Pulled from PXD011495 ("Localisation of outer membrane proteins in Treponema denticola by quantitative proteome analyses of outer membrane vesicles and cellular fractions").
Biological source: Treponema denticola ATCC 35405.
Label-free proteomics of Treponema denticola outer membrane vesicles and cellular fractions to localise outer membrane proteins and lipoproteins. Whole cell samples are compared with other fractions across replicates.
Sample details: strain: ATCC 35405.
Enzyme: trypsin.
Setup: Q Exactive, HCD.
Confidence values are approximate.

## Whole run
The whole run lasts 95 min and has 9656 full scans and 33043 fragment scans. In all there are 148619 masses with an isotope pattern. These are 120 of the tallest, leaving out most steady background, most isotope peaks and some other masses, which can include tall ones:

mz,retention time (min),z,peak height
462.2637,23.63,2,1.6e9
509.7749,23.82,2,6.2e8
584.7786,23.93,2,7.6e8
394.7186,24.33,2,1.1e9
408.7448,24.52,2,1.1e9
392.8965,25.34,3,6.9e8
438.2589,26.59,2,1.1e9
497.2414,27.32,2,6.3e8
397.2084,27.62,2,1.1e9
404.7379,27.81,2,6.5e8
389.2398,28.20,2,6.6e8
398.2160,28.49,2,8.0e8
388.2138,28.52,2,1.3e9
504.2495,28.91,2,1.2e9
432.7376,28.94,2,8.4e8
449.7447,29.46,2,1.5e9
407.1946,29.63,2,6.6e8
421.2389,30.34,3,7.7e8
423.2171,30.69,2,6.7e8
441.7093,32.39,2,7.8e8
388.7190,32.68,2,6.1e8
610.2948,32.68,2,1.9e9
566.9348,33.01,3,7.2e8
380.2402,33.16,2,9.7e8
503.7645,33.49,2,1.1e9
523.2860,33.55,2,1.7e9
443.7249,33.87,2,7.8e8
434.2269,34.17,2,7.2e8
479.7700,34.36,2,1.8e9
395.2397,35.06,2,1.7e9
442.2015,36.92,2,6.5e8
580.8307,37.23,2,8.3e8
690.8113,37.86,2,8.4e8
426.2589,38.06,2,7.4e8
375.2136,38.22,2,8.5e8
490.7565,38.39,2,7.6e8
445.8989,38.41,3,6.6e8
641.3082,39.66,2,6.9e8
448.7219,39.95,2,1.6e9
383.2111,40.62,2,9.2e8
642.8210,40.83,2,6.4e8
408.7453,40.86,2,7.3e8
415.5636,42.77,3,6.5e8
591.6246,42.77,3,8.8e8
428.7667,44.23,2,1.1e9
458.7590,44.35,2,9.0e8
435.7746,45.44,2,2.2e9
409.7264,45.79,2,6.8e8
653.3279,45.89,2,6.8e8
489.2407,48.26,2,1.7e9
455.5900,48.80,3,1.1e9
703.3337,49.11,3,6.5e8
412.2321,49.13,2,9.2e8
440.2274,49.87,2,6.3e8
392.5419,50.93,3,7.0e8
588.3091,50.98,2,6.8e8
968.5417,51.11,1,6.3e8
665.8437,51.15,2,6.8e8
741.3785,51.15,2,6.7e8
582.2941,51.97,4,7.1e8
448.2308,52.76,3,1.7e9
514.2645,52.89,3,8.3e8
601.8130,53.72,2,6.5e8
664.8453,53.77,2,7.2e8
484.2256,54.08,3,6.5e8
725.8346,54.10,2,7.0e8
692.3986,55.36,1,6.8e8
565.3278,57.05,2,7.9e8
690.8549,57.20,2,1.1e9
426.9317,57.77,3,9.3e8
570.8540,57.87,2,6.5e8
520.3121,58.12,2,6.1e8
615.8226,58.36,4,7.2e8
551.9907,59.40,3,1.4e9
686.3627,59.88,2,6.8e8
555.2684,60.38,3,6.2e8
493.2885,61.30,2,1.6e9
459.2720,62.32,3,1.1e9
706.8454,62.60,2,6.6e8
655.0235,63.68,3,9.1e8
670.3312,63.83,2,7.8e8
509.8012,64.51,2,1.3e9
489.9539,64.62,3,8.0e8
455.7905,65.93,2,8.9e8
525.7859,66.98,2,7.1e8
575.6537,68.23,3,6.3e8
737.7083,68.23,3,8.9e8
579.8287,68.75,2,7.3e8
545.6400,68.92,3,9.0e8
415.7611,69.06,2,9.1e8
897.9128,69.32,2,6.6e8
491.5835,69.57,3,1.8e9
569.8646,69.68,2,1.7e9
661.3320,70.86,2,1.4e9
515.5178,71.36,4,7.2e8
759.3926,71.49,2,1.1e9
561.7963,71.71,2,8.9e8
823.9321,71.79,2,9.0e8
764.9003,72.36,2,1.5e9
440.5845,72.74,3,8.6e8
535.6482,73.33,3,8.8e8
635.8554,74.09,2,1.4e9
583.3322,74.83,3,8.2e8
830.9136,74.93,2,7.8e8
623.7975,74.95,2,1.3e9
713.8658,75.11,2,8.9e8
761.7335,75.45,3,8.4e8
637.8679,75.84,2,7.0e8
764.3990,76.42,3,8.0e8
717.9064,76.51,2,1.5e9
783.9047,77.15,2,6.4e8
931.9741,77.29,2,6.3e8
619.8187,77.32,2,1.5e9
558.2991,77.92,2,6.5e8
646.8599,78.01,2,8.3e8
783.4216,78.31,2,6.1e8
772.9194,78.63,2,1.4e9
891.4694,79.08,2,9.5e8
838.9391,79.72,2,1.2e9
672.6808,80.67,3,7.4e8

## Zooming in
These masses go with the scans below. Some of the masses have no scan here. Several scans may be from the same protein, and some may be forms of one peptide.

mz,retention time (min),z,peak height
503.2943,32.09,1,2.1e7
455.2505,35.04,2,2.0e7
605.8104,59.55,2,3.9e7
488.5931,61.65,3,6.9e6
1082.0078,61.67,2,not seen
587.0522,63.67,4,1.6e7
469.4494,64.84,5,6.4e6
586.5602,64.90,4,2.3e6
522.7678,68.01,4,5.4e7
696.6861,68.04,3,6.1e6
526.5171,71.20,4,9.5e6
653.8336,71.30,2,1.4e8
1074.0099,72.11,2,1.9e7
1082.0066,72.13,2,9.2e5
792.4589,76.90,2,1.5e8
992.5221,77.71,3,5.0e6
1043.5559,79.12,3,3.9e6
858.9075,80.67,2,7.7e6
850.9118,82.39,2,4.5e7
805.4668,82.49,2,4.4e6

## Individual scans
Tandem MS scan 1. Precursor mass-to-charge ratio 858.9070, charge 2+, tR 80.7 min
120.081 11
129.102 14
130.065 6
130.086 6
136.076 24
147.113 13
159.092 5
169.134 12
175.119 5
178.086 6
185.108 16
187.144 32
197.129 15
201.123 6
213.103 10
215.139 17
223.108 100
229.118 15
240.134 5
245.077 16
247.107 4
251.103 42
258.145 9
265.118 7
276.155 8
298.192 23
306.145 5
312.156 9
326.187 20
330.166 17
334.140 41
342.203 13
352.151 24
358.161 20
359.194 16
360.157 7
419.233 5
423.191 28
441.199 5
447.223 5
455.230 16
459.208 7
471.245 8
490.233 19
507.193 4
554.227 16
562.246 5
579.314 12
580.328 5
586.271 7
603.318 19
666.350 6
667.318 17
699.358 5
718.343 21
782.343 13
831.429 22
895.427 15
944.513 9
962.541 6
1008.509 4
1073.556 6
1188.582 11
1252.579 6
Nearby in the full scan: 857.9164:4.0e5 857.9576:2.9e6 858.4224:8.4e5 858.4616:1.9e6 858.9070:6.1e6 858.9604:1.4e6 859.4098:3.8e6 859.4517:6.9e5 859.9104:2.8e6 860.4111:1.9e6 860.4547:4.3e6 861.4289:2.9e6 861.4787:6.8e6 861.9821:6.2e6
What each peak is: 147.113 y1, 276.155 y2, 423.191 y3, 554.227 y4, 667.318 y5, 782.343 y6, 895.427 y7, 1008.509 y8, 1252.579 y10, 251.103 b2, 352.151 b3, 129.102 y1-H2O, 130.086 y1-NH3, 258.145 y2-H2O, 359.194 y3-CH4SO, 490.233 y4-CH4SO, 603.318 y5-CH4SO, 718.343 y6-CH4SO, 831.429 y7-CH4SO, 944.513 y8-CH4SO, 1073.556 y9-CH4SO, 1188.582 y10-CH4SO, 334.140 b3-H2O, 447.223 b4-H2O, 562.246 b5-H2O, 223.108 a2, 187.144 int(TL-CO), 197.129 int(TL-H2O), 201.123 int(LD-CO), 215.139 int(TL), 229.118 int(LD), 245.077 int(DE), 247.107 int(YT-H2O), 265.118 int(YT), 312.156 int(TLD-H2O), 330.166 int(TLD), 342.203 int(IID), 358.161 int(LDE), 360.157 int(DLM), 459.208 int(TLDE), 471.245 int(LDEI), 507.193 int(DLMM(ox)), 136.076 Y immonium
Candidates, best first: {"SYTLDEIIDLMM(ox)EK": "fairly confident"}
Source protein: Uncharacterized protein (TDE_2734, Q73J42)

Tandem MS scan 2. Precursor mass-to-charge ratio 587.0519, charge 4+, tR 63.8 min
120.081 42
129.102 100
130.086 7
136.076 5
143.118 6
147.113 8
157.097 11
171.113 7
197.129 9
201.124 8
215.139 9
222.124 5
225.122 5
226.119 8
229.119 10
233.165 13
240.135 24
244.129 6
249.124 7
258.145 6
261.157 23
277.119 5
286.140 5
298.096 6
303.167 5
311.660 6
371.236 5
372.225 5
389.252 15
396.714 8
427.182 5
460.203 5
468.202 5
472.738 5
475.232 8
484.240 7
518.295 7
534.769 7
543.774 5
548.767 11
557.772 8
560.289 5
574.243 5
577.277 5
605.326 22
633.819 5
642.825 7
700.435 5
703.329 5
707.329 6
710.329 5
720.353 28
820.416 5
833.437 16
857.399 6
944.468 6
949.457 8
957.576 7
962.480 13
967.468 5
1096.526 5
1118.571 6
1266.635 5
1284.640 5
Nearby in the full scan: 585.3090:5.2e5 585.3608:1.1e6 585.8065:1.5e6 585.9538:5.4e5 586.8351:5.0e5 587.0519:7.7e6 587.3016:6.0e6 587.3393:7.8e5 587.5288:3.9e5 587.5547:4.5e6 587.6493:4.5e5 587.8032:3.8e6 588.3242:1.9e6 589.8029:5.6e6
What each peak is: 147.113 y1, 261.157 y2, 389.252 y3, 518.295 y4, 605.326 y5, 303.167 y5++, 720.353 y6, 833.437 y7, 962.480 y8, 1118.571 y10, 258.145 b2, 967.468 b8, 484.240 b8++, 557.772 b9++, 1284.640 b11, 642.825 b11++, 129.102 y1-H2O, 130.086 y1-NH3, 244.129 y2-NH3, 372.225 y3-NH3, 703.329 y6-NH3, 944.468 y8-H2O, 472.738 y8-H2O++, 240.135 b2-H2O, 707.329 b6-H2O, 820.416 b7-H2O, 949.457 b8-H2O, 475.232 b8-H2O++, 1096.526 b9-H2O, 548.767 b9-H2O++, 1266.635 b11-H2O, 633.819 b11-H2O++, 143.118 int(GL-CO), 157.097 int(GV), 171.113 int(GL), 201.124 int(VE-CO), 229.119 int(VE), 249.124 int(EF-CO), 277.119 int(EF), 286.140 int(GVE), 298.096 int(C(cam)H), 460.203 int(DSEK), 468.202 int(IC(cam)HG), 120.081 F immonium
Candidates, best first: {"EKIC(cam)HGLEFLGVELDSEKNK": "confident"}
Source protein: Acetate kinase (ackA, Q73P66)

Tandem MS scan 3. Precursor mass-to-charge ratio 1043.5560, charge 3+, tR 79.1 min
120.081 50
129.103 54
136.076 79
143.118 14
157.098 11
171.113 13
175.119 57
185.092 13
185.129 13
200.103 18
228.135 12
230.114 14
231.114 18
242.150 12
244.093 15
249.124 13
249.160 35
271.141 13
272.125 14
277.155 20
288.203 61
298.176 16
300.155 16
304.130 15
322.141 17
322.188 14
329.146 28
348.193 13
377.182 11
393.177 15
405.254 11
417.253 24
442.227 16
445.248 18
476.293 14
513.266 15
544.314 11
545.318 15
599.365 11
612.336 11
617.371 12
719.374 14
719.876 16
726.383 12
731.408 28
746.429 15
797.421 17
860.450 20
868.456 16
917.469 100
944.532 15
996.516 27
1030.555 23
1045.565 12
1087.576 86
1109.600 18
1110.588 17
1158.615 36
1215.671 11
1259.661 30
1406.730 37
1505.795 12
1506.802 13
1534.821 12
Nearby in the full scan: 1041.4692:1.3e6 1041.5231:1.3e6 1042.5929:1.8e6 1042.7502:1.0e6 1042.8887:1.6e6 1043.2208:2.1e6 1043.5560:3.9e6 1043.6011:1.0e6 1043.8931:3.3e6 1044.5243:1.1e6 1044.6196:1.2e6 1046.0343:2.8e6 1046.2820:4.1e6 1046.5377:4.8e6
What each peak is: 175.119 y1, 288.203 y2, 731.408 y6, 860.450 y7, 917.469 y8, 1030.555 y9, 1087.576 y10, 1158.615 y11, 1259.661 y12, 1406.730 y13, 1505.795 y14, 405.254 b3, 476.293 b4, 726.383 b6, 797.421 b7, 868.456 b8, 996.516 b9, 1109.600 b10, 719.374 b14++, 129.103 int(GV-CO), 143.118 int(LG-CO), 157.098 int(GV), 171.113 int(LG), 185.129 int(IA), 200.103 int(AQ), 228.135 int(LGG), 230.114 int(TAG), 231.114 int(FT-H2O), 242.150 int(QL), 244.093 int(EN), 249.124 int(FT), 249.160 int(YI-CO), 271.141 int(AAQ), 272.125 int(GVD), 277.155 int(YI), 300.155 int(DAL), 304.130 int(ASY-H2O), 322.141 int(ASY), 329.146 int(GGVD), 348.193 int(YIA), 377.182 int(FTAG), 393.177 int(ASYA), 120.081 F immonium, 136.076 Y immonium, 719.876 b14++ isotope, 1506.802 y14 isotope
Candidates, best first: {"KYIASYAAQLGGVDALVFTAGIGENSIELR as its M+2 isotope": "confident"}
Source protein: Acetate kinase (ackA, Q73P66)

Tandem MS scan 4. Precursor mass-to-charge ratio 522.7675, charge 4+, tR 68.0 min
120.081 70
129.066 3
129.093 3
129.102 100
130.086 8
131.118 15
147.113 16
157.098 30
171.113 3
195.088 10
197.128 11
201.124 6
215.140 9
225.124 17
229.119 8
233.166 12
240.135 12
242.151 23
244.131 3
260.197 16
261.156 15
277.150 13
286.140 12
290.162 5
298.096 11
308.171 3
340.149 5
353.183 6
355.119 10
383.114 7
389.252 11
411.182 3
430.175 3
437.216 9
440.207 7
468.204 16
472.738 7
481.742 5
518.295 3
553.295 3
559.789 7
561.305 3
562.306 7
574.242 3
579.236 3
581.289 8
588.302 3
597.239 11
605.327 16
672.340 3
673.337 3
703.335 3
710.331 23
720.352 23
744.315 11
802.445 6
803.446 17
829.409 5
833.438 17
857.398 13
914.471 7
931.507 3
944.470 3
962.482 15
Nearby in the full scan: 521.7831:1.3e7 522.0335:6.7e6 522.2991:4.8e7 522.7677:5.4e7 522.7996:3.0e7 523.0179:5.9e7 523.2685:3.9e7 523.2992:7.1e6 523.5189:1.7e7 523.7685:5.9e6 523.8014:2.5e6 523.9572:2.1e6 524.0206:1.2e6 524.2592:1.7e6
Relative to scan 2, the neutral mass is about 257.14 Da lighter. Shared peaks include that scan's y1, y2, y3, y4, y5, y6, y7 and y8. Shifted by that mass: scan 2's b8 to 710.331 (b6 here).
What each peak is: 147.113 y1, 261.156 y2, 389.252 y3, 518.295 y4, 605.327 y5, 720.352 y6, 833.438 y7, 962.482 y8, 481.742 y8++, 559.789 y10++, 411.182 b3, 468.204 b4, 581.289 b5, 710.331 b6, 857.398 b7, 129.102 y1-H2O, 130.086 y1-NH3, 244.131 y2-NH3, 588.302 y5-NH3, 944.470 y8-H2O, 472.738 y8-H2O++, 440.207 a4, 553.295 a5, 829.409 a7, 286.140 int(GVE), 308.171 int(HGL), 355.119 int(C(cam)HG), 437.216 int(HGLE), 120.081 F immonium
Candidates, best first: {"IC(cam)HGLEFLGVELDSEKNK": "confident"}
Source protein: Acetate kinase (ackA, Q73P66)

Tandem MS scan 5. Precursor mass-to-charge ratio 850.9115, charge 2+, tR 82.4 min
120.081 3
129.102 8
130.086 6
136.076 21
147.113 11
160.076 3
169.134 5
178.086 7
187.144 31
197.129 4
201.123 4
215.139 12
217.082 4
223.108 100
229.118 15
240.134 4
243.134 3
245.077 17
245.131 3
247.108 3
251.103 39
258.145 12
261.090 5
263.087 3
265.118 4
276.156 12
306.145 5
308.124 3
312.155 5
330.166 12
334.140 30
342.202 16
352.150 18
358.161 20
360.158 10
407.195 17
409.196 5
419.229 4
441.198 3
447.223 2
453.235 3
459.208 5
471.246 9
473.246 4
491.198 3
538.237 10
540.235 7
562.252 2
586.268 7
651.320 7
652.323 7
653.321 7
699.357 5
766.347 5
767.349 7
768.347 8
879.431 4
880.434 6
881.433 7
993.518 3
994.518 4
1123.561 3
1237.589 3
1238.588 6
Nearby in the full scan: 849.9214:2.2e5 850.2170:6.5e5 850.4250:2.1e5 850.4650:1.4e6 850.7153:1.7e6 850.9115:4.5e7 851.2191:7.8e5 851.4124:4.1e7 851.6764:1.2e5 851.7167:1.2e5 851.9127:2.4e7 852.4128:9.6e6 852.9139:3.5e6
Compared with scan 1, this peptide measures about 15.99 Da lighter. Shared peaks include that scan's b2, b3, y1 and y2. Moved by the same mass: that scan's y3 to 407.195, y4 to 538.237, y5 to 651.320, y6 to 766.347, y7 to 879.431.
What each peak is: 147.113 y1, 276.156 y2, 407.195 y3, 538.237 y4, 651.320 y5, 766.347 y6, 879.431 y7, 251.103 b2, 352.150 b3, 129.102 y1-H2O, 130.086 y1-NH3, 258.145 y2-H2O, 334.140 b3-H2O, 447.223 b4-H2O, 562.252 b5-H2O, 223.108 a2, 187.144 int(TL-CO), 197.129 int(TL-H2O), 201.123 int(LD-CO), 215.139 int(TL), 217.082 int(DE-CO), 229.118 int(LD), 243.134 int(EI), 245.077 int(DE), 245.131 int(LM), 247.108 int(YT-H2O), 261.090 int(ME), 263.087 int(MM), 265.118 int(YT), 312.155 int(TLD-H2O), 330.166 int(TLD), 342.202 int(IID), 358.161 int(LDE), 360.158 int(DLM), 459.208 int(TLDE), 471.246 int(LDEI), 473.246 int(IDLM), 491.198 int(DLMM), 136.076 Y immonium
Candidates, best first: {"SYTLDEIIDLMMEK": "confident"}
Source protein: Uncharacterized protein (TDE_2734, Q73J42)

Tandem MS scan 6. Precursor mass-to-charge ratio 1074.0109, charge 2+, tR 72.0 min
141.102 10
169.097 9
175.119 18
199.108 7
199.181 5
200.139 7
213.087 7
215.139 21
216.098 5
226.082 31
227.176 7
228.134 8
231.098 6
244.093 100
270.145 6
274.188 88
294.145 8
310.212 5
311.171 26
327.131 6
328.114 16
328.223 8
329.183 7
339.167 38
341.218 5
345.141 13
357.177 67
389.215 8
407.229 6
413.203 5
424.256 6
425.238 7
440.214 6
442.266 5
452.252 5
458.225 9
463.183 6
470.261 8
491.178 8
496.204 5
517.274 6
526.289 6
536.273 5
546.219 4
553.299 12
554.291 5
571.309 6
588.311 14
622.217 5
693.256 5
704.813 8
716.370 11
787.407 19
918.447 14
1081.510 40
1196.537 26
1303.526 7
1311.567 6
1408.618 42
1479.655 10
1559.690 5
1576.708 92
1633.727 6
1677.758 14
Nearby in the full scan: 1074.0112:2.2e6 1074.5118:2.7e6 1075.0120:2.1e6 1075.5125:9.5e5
What each peak is: 175.119 y1, 274.188 y2, 389.215 y3, 517.274 y4, 588.311 y5, 716.370 y6, 787.407 y7, 918.447 y8, 1081.510 y9, 1196.537 y10, 1311.567 y11, 1408.618 y12, 704.813 y12++, 1479.655 y13, 1576.708 y14, 1677.758 y15, 244.093 b2, 357.177 b3, 470.261 b4, 571.309 b5, 226.082 b2-H2O, 339.167 b3-H2O, 452.252 b4-H2O, 553.299 b5-H2O, 216.098 a2, 329.183 a3, 442.266 a4, 141.102 int(PA-CO), 169.097 int(PA), 199.108 int(TP), 199.181 int(LL-CO), 200.139 int(NL-CO), 213.087 int(PD), 215.139 int(LT), 227.176 int(LL), 228.134 int(NL), 270.145 int(TPA), 310.212 int(LLT-H2O), 328.114 int(PDD), 328.223 int(LLT), 341.218 int(NLL), 491.178 int(PDDY), 496.204 int(PAPDD), 622.217 int(PDDYM), 693.256 int(PDDYMA)
Candidates, best first: {"ENLLTPAPDDYMAQAQDVR": "confident"}
Source protein: Uncharacterized protein (TDE_2734, Q73J42)

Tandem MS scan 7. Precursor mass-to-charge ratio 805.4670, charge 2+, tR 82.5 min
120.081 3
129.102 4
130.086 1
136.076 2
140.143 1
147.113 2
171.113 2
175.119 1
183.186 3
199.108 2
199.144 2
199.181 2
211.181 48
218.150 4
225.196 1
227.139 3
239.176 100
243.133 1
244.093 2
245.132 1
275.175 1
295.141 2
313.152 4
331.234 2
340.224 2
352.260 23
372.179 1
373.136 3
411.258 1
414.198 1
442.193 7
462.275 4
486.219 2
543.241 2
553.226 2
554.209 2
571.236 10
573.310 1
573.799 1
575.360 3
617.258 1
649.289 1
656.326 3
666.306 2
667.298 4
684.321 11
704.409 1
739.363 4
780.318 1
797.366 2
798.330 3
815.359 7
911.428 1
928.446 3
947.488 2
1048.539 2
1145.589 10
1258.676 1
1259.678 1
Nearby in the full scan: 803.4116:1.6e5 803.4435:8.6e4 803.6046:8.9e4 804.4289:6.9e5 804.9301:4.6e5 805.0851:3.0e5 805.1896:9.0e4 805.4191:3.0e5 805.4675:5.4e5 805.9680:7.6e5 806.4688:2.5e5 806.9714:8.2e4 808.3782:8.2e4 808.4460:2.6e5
What each peak is: 147.113 y1, 218.150 y2, 331.234 y3, 462.275 y4, 575.360 y5, 704.409 y6, 947.488 y8, 1048.539 y9, 1145.589 y10, 1258.676 y11, 239.176 b2, 352.260 b3, 129.102 y1-H2O, 130.086 y1-NH3, 211.181 a2, 171.113 int(PT-CO), 199.108 int(PT), 243.133 int(EL), 244.093 int(NE), 245.132 int(LM), 295.141 int(PTN-H2O), 313.152 int(PTN), 372.179 int(EEL), 373.136 int(NEE), 442.193 int(PTNE), 486.219 int(NEEL), 571.236 int(PTNEE), 684.321 int(PTNEEL), 1259.678 y11 isotope
Candidates, best first: {"(+26)-VLIIPTNEELMIAK": "fairly confident"}
Source protein: Acetate kinase (ackA, Q73P66)

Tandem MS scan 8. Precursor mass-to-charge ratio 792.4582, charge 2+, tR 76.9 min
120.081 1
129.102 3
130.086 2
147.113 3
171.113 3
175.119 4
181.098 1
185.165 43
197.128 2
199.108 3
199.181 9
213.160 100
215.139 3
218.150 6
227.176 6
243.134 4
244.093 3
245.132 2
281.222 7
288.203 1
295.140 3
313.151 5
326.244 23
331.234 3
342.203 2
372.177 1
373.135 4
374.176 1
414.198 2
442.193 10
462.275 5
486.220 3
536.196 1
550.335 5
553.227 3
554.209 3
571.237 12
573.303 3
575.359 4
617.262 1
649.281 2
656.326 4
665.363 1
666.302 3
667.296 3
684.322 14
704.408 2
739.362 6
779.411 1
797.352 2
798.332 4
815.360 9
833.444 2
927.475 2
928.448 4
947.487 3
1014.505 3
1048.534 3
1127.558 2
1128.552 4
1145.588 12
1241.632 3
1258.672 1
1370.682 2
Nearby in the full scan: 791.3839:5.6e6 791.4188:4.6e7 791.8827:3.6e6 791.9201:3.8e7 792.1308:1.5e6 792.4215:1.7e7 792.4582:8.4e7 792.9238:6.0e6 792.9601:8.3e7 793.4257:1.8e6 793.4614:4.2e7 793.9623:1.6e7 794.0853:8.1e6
Relative to scan 7, this peptide measures about 26.02 Da lighter. Recurring here: scan 7's y3, y4, y5, y6, y8, y9, y10 and y11. Moved by the same mass: scan 7's b2 to 213.160, b3 to 326.244.
What each peak is: 147.113 y1, 218.150 y2, 331.234 y3, 462.275 y4, 575.359 y5, 704.408 y6, 833.444 y7, 947.487 y8, 1048.534 y9, 1145.588 y10, 573.303 y10++, 1258.672 y11, 213.160 b2, 326.244 b3, 129.102 y1-H2O, 130.086 y1-NH3, 1128.552 y10-NH3, 185.165 a2, 171.113 int(PT-CO), 181.098 int(PT-H2O), 199.108 int(PT), 199.181 int(LI-CO), 215.139 int(EL-CO), 227.176 int(LI), 243.134 int(EL), 244.093 int(NE), 245.132 int(LM), 295.140 int(PTN-H2O), 313.151 int(PTN), 372.177 int(EEL), 373.135 int(NEE), 374.176 int(ELM), 442.193 int(PTNE), 486.220 int(NEEL), 571.237 int(PTNEE), 684.322 int(PTNEEL)
Candidates, best first: {"VLIIPTNEELMIAK": "confident"}
Source protein: Acetate kinase (ackA, Q73P66)

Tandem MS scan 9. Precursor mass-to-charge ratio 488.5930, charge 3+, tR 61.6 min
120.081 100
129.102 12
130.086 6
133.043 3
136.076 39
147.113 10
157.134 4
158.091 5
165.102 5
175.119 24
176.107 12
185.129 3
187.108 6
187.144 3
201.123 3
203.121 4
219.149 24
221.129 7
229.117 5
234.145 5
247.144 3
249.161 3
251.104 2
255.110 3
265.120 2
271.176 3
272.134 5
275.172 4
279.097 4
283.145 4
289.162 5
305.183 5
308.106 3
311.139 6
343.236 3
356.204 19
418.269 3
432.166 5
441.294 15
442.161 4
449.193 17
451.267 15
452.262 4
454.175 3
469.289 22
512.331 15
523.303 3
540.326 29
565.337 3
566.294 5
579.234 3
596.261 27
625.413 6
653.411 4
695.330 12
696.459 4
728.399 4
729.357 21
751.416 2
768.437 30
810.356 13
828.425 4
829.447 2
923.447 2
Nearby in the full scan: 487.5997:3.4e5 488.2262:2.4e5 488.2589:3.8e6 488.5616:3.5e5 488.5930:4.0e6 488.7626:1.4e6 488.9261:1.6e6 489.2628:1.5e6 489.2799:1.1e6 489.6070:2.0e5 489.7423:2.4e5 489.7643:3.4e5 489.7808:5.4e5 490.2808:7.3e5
What each peak is: 175.119 y1, 289.162 y2, 449.193 y3, 596.261 y4, 695.330 y5, 810.356 y6, 923.447 y7, 356.204 b3, 469.289 b4, 540.326 b5, 653.411 b6, 768.437 b7, 158.091 y1-NH3, 272.134 y2-NH3, 432.166 y3-NH3, 579.234 y4-NH3, 452.262 b4-NH3, 523.303 b5-NH3, 751.416 b7-NH3, 441.294 a4, 512.331 a5, 625.413 a6, 157.134 int(LA-CO), 185.129 int(LA), 201.123 int(LD-CO), 219.149 int(VF-CO), 229.117 int(LD), 247.144 int(VF), 308.106 int(FC(cam)), 120.081 F immonium, 133.043 C(cam) immonium
Candidates, best first: {"RAQLALDVFC(cam)NR as its M+1 isotope": "confident"}
Source protein: Acetate kinase (ackA, Q73P66)

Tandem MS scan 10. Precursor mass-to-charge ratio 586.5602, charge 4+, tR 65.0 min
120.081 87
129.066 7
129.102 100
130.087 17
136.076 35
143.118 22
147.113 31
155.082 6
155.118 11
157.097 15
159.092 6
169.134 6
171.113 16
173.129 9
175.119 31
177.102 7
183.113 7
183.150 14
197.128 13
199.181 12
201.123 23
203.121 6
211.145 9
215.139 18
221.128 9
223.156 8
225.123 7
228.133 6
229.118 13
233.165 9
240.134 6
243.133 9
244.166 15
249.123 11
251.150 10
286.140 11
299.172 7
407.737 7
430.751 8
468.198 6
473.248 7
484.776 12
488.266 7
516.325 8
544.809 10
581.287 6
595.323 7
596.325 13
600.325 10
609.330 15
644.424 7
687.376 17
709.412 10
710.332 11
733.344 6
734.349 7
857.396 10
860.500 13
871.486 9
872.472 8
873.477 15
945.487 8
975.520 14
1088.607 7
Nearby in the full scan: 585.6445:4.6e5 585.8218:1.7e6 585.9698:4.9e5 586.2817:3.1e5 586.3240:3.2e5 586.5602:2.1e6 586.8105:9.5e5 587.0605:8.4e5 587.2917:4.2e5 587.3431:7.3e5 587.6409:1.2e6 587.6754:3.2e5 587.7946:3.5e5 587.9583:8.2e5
Compared with scan 4, the neutral mass is about 255.17 Da heavier. Shared peaks include that scan's b4, b5, b6 and b7. Moved by the same mass: that scan's y2 to 516.325 (y4 here), y3 to 644.424 (y5 here), y5 to 860.500 (y7 here), y6 to 975.520 (y8 here), y7 to 1088.607 (y9 here).
What each peak is: 175.119 y1, 516.325 y4, 644.424 y5, 860.500 y7, 430.751 y7++, 975.520 y8, 488.266 y8++, 1088.607 y9, 544.809 y9++, 609.330 y10++, 687.376 y12++, 468.198 b4, 581.287 b5, 710.332 b6, 857.396 b7, 600.325 y10-H2O++, 286.140 int(GVE), 120.081 F immonium
Candidates, best first: {"IC(cam)HGLEFLGVELDSEKNKVR": "confident"}
Source protein: Acetate kinase (ackA, Q73P66)

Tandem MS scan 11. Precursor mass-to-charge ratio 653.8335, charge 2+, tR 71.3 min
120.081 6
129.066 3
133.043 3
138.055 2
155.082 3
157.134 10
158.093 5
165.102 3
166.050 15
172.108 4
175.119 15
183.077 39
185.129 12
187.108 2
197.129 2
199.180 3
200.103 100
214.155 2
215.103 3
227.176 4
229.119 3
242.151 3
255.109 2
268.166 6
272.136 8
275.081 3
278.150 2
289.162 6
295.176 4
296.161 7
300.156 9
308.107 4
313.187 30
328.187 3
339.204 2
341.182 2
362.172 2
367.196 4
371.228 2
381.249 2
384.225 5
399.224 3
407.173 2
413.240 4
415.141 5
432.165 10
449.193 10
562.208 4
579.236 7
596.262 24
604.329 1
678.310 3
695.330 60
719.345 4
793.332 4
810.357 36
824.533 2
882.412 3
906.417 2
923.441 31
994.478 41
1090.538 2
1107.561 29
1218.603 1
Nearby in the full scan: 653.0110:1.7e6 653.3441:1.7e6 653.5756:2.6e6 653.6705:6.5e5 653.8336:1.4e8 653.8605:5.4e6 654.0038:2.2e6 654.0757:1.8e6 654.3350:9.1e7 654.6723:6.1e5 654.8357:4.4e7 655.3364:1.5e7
What each peak is: 175.119 y1, 289.162 y2, 449.193 y3, 596.262 y4, 695.330 y5, 810.357 y6, 923.441 y7, 994.478 y8, 1107.561 y9, 200.103 b2, 313.187 b3, 384.225 b4, 158.093 y1-NH3, 272.136 y2-NH3, 432.165 y3-NH3, 579.236 y4-NH3, 678.310 y5-NH3, 793.332 y6-NH3, 906.417 y7-NH3, 1090.538 y9-NH3, 1218.603 y10-NH3, 183.077 b2-NH3, 295.176 b3-H2O, 296.161 b3-NH3, 367.196 b4-NH3, 172.108 a2, 157.134 int(LA-CO), 185.129 int(LA), 187.108 int(DV-CO), 214.155 int(QL-CO), 215.103 int(DV), 229.119 int(LD), 242.151 int(QL), 275.081 int(C(cam)N), 300.156 int(ALD), 308.107 int(FC(cam)), 328.187 int(LDV), 362.172 int(DVF), 399.224 int(ALDV), 407.173 int(VFC(cam)), 413.240 int(LALD), 120.081 F immonium, 133.043 C(cam) immonium
Candidates, best first: {"AQLALDVFC(cam)NR": "confident"}
Source protein: Acetate kinase (ackA, Q73P66)

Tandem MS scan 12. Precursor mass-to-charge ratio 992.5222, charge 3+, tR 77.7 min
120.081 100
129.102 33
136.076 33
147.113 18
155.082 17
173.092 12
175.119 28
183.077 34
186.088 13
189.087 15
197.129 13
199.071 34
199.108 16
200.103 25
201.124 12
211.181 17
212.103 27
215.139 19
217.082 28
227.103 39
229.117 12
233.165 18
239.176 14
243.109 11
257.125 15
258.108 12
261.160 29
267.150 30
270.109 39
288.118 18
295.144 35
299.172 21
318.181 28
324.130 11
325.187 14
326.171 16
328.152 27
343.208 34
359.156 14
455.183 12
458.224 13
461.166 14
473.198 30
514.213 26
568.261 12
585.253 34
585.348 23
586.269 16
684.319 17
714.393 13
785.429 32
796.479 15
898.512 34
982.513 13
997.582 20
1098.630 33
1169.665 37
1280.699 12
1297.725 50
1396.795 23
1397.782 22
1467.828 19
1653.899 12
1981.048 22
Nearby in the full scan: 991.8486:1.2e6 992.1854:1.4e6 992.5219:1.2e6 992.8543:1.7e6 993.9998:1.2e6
What each peak is: 175.119 y1, 343.208 y3, 585.348 y5, 714.393 y6, 785.429 y7, 898.512 y8, 997.582 y9, 1098.630 y10, 1169.665 y11, 1297.725 y12, 1396.795 y13, 1467.828 y14, 1653.899 y16, 1981.048 y19, 217.082 b2, 288.118 b3, 473.198 b5, 1280.699 y12-NH3, 982.513 y19-NH3++, 199.071 b2-H2O, 270.109 b3-H2O, 189.087 a2, 155.082 int(TA-H2O), 173.092 int(TA), 186.088 int(QG), 199.108 int(PE-CO), 200.103 int(AQ), 201.124 int(TV), 227.103 int(PE), 233.165 int(IF-CO), 257.125 int(AQG), 258.108 int(GEA), 261.160 int(IF), 267.150 int(FF-CO), 295.144 int(FF), 299.172 int(QGI), 318.181 int(GIF), 328.152 int(PET), 359.156 int(TGEA), 514.213 int(PETGE), 585.253 int(PETGEA), 120.081 F immonium
Candidates, best first: {"DTAQGIFFIPETGEAVQATVIAENKPAR as its M+2 isotope": "confident"}
Source protein: a variant or close relative of Uncharacterized protein (TDE_2734, Q73J42)

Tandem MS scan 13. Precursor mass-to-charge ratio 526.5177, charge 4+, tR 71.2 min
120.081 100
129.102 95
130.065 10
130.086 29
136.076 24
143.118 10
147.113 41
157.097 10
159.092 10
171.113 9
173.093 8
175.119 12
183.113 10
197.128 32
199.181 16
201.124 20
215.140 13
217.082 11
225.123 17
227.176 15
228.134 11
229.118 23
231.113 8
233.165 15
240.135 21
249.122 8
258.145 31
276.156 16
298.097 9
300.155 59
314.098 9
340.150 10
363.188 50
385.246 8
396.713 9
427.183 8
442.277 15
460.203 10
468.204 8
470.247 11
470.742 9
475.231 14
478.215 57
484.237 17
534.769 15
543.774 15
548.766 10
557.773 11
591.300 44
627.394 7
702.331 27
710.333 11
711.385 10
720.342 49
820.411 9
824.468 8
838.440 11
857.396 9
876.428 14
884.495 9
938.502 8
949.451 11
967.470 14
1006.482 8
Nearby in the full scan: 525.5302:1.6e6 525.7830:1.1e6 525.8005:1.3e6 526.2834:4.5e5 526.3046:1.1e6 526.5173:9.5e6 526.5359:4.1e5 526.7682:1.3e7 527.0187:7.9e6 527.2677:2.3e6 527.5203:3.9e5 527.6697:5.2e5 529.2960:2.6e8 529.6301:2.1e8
Relative to scan 2, this peptide measures about 242.14 Da lighter. The peaks in common include scan 2's b2, b8, b8++, b9++ and y1. Shifted by that mass: that scan's y4 to 276.156 (y2 here), y5 to 363.188 (y3 here), y6 to 478.215 (y4 here), y7 to 591.300 (y5 here), y8 to 720.342 (y6 here).
What each peak is: 147.113 y1, 276.156 y2, 363.188 y3, 478.215 y4, 591.300 y5, 720.342 y6, 876.428 y8, 258.145 b2, 967.470 b8, 484.237 b8++, 557.773 b9++, 129.102 y1-H2O, 130.086 y1-NH3, 173.093 y3-H2O++, 460.203 y4-H2O, 702.331 y6-H2O, 240.135 b2-H2O, 820.411 b7-H2O, 949.451 b8-H2O, 475.231 b8-H2O++, 548.766 b9-H2O++, 143.118 int(GL-CO), 157.097 int(GV), 171.113 int(GL), 201.124 int(VE-CO), 217.082 int(SE), 229.118 int(VE), 298.097 int(C(cam)H), 300.155 int(GLE), 468.204 int(IC(cam)HG), 120.081 F immonium
Candidates, best first: {"EKIC(cam)HGLEFLGVELDSEK": "confident"}
Source protein: Acetate kinase (ackA, Q73P66)

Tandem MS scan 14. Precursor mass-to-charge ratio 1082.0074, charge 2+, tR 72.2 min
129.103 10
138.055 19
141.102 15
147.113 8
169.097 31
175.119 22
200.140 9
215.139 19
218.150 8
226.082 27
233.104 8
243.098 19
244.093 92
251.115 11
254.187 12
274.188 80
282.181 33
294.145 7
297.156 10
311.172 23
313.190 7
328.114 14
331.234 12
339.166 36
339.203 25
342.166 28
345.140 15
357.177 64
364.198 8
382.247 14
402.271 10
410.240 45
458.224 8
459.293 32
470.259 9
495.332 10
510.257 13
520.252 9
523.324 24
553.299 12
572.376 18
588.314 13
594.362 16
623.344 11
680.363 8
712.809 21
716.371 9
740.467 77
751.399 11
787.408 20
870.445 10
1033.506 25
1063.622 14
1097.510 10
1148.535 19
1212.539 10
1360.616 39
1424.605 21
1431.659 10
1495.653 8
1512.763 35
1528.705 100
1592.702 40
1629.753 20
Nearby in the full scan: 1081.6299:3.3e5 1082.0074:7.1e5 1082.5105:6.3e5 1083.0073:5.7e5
Compared with scan 6, this peptide measures about 15.99 Da heavier. The peaks in common include scan 6's b2, b3, b4, y1, y2, y5, y6 and y7. Moved by the same mass, divided by the ion's charge: that scan's y9 to 1097.510, y10 to 1212.539, y12 to 1424.605, y12++ to 712.809, y13 to 1495.653.
What each peak is: 175.119 y1, 274.188 y2, 588.314 y5, 716.371 y6, 787.408 y7, 1097.510 y9, 1212.539 y10, 1424.605 y12, 712.809 y12++, 1495.653 y13, 1592.702 y14, 244.093 b2, 357.177 b3, 470.259 b4, 870.445 y8-CH4SO, 1033.506 y9-CH4SO, 1148.535 y10-CH4SO, 1360.616 y12-CH4SO, 1431.659 y13-CH4SO, 1528.705 y14-CH4SO, 1629.753 y15-CH4SO, 226.082 b2-H2O, 339.166 b3-H2O, 553.299 b5-H2O, 328.114 int(PDD)
Candidates, best first: {"ENLLTPAPDDYM(ox)AQAQDVR": "confident"}
Source protein: Uncharacterized protein (TDE_2734, Q73J42)

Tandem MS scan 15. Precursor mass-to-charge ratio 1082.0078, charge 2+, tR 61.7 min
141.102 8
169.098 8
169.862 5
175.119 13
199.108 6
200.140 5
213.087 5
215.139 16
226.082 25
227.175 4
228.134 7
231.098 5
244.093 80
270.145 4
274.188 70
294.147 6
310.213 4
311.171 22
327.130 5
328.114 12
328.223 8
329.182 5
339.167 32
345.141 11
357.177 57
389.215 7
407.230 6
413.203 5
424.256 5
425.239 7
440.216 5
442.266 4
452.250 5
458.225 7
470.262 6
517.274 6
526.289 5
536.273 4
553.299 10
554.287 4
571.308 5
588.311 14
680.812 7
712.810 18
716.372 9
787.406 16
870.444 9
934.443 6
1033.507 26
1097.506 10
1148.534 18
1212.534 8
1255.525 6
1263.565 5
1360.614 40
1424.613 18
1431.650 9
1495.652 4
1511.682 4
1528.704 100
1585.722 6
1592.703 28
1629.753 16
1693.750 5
The same precursor as scan 14, but 10 min earlier. Recurring here: that scan's y6, y7, y9, y10, y12, y12++, y13 and y14.
What each peak is: 175.119 y1, 274.188 y2, 389.215 y3, 517.274 y4, 588.311 y5, 716.372 y6, 787.406 y7, 934.443 y8, 1097.506 y9, 1212.534 y10, 1424.613 y12, 712.810 y12++, 1495.652 y13, 1592.703 y14, 1693.750 y15, 244.093 b2, 357.177 b3, 470.262 b4, 571.308 b5, 870.444 y8-CH4SO, 1033.507 y9-CH4SO, 1148.534 y10-CH4SO, 1263.565 y11-CH4SO, 1360.614 y12-CH4SO, 680.812 y12-CH4SO++, 1431.650 y13-CH4SO, 1528.704 y14-CH4SO, 1629.753 y15-CH4SO, 226.082 b2-H2O, 339.167 b3-H2O, 452.250 b4-H2O, 553.299 b5-H2O, 554.287 b5-NH3, 329.182 a3, 442.266 a4, 141.102 int(PA-CO), 169.098 int(PA), 199.108 int(TP), 200.140 int(NL-CO), 213.087 int(PD), 215.139 int(LT), 227.175 int(LL), 228.134 int(NL), 270.145 int(TPA), 310.213 int(LLT-H2O), 328.114 int(PDD), 328.223 int(LLT)
Candidates, best first: {"ENLLTPAPDDYM(ox)AQAQDVR": "confident"}
Source protein: Uncharacterized protein (TDE_2734, Q73J42)

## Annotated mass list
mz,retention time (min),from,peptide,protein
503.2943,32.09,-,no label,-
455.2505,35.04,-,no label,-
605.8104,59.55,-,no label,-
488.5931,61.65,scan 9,RAQLALDVFC(cam)NR as its M+1 isotope,ackA
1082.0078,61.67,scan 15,ENLLTPAPDDYM(ox)AQAQDVR,Uncharacterized protein (Q73J42)
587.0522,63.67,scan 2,EKIC(cam)HGLEFLGVELDSEKNK,ackA
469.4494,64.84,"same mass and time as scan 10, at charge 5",IC(cam)HGLEFLGVELDSEKNKVR,ackA
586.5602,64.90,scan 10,IC(cam)HGLEFLGVELDSEKNKVR,ackA
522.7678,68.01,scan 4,IC(cam)HGLEFLGVELDSEKNK,ackA
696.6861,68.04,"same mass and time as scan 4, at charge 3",IC(cam)HGLEFLGVELDSEKNK,ackA
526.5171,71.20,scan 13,EKIC(cam)HGLEFLGVELDSEK,ackA
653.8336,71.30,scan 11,AQLALDVFC(cam)NR,ackA
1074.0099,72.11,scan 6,ENLLTPAPDDYMAQAQDVR,Uncharacterized protein (Q73J42)
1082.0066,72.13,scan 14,ENLLTPAPDDYM(ox)AQAQDVR,Uncharacterized protein (Q73J42)
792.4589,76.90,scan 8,VLIIPTNEELMIAK,ackA
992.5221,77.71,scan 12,DTAQGIFFIPETGEAVQATVIAENKPAR as its M+2 isotope,a variant or close relative of Uncharacterized protein (Q73J42)
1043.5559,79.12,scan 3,KYIASYAAQLGGVDALVFTAGIGENSIELR as its M+2 isotope,ackA
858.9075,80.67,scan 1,SYTLDEIIDLMM(ox)EK,Uncharacterized protein (Q73J42)
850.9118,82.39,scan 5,SYTLDEIIDLMMEK,Uncharacterized protein (Q73J42)
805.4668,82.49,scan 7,(+26)-VLIIPTNEELMIAK,ackA

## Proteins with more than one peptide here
- Scans 1, 5, 6, 12, 14 and 15: 3 peptides of Uncharacterized protein (TDE_2734, Q73J42) or of its close relatives.
- Scans 2, 3, 4, 7, 8, 9, 10, 11 and 13: 8 peptides of Acetate kinase (ackA, Q73P66). These scans cover residues 297-308, 311-362 and 377-390 of its 397 residues.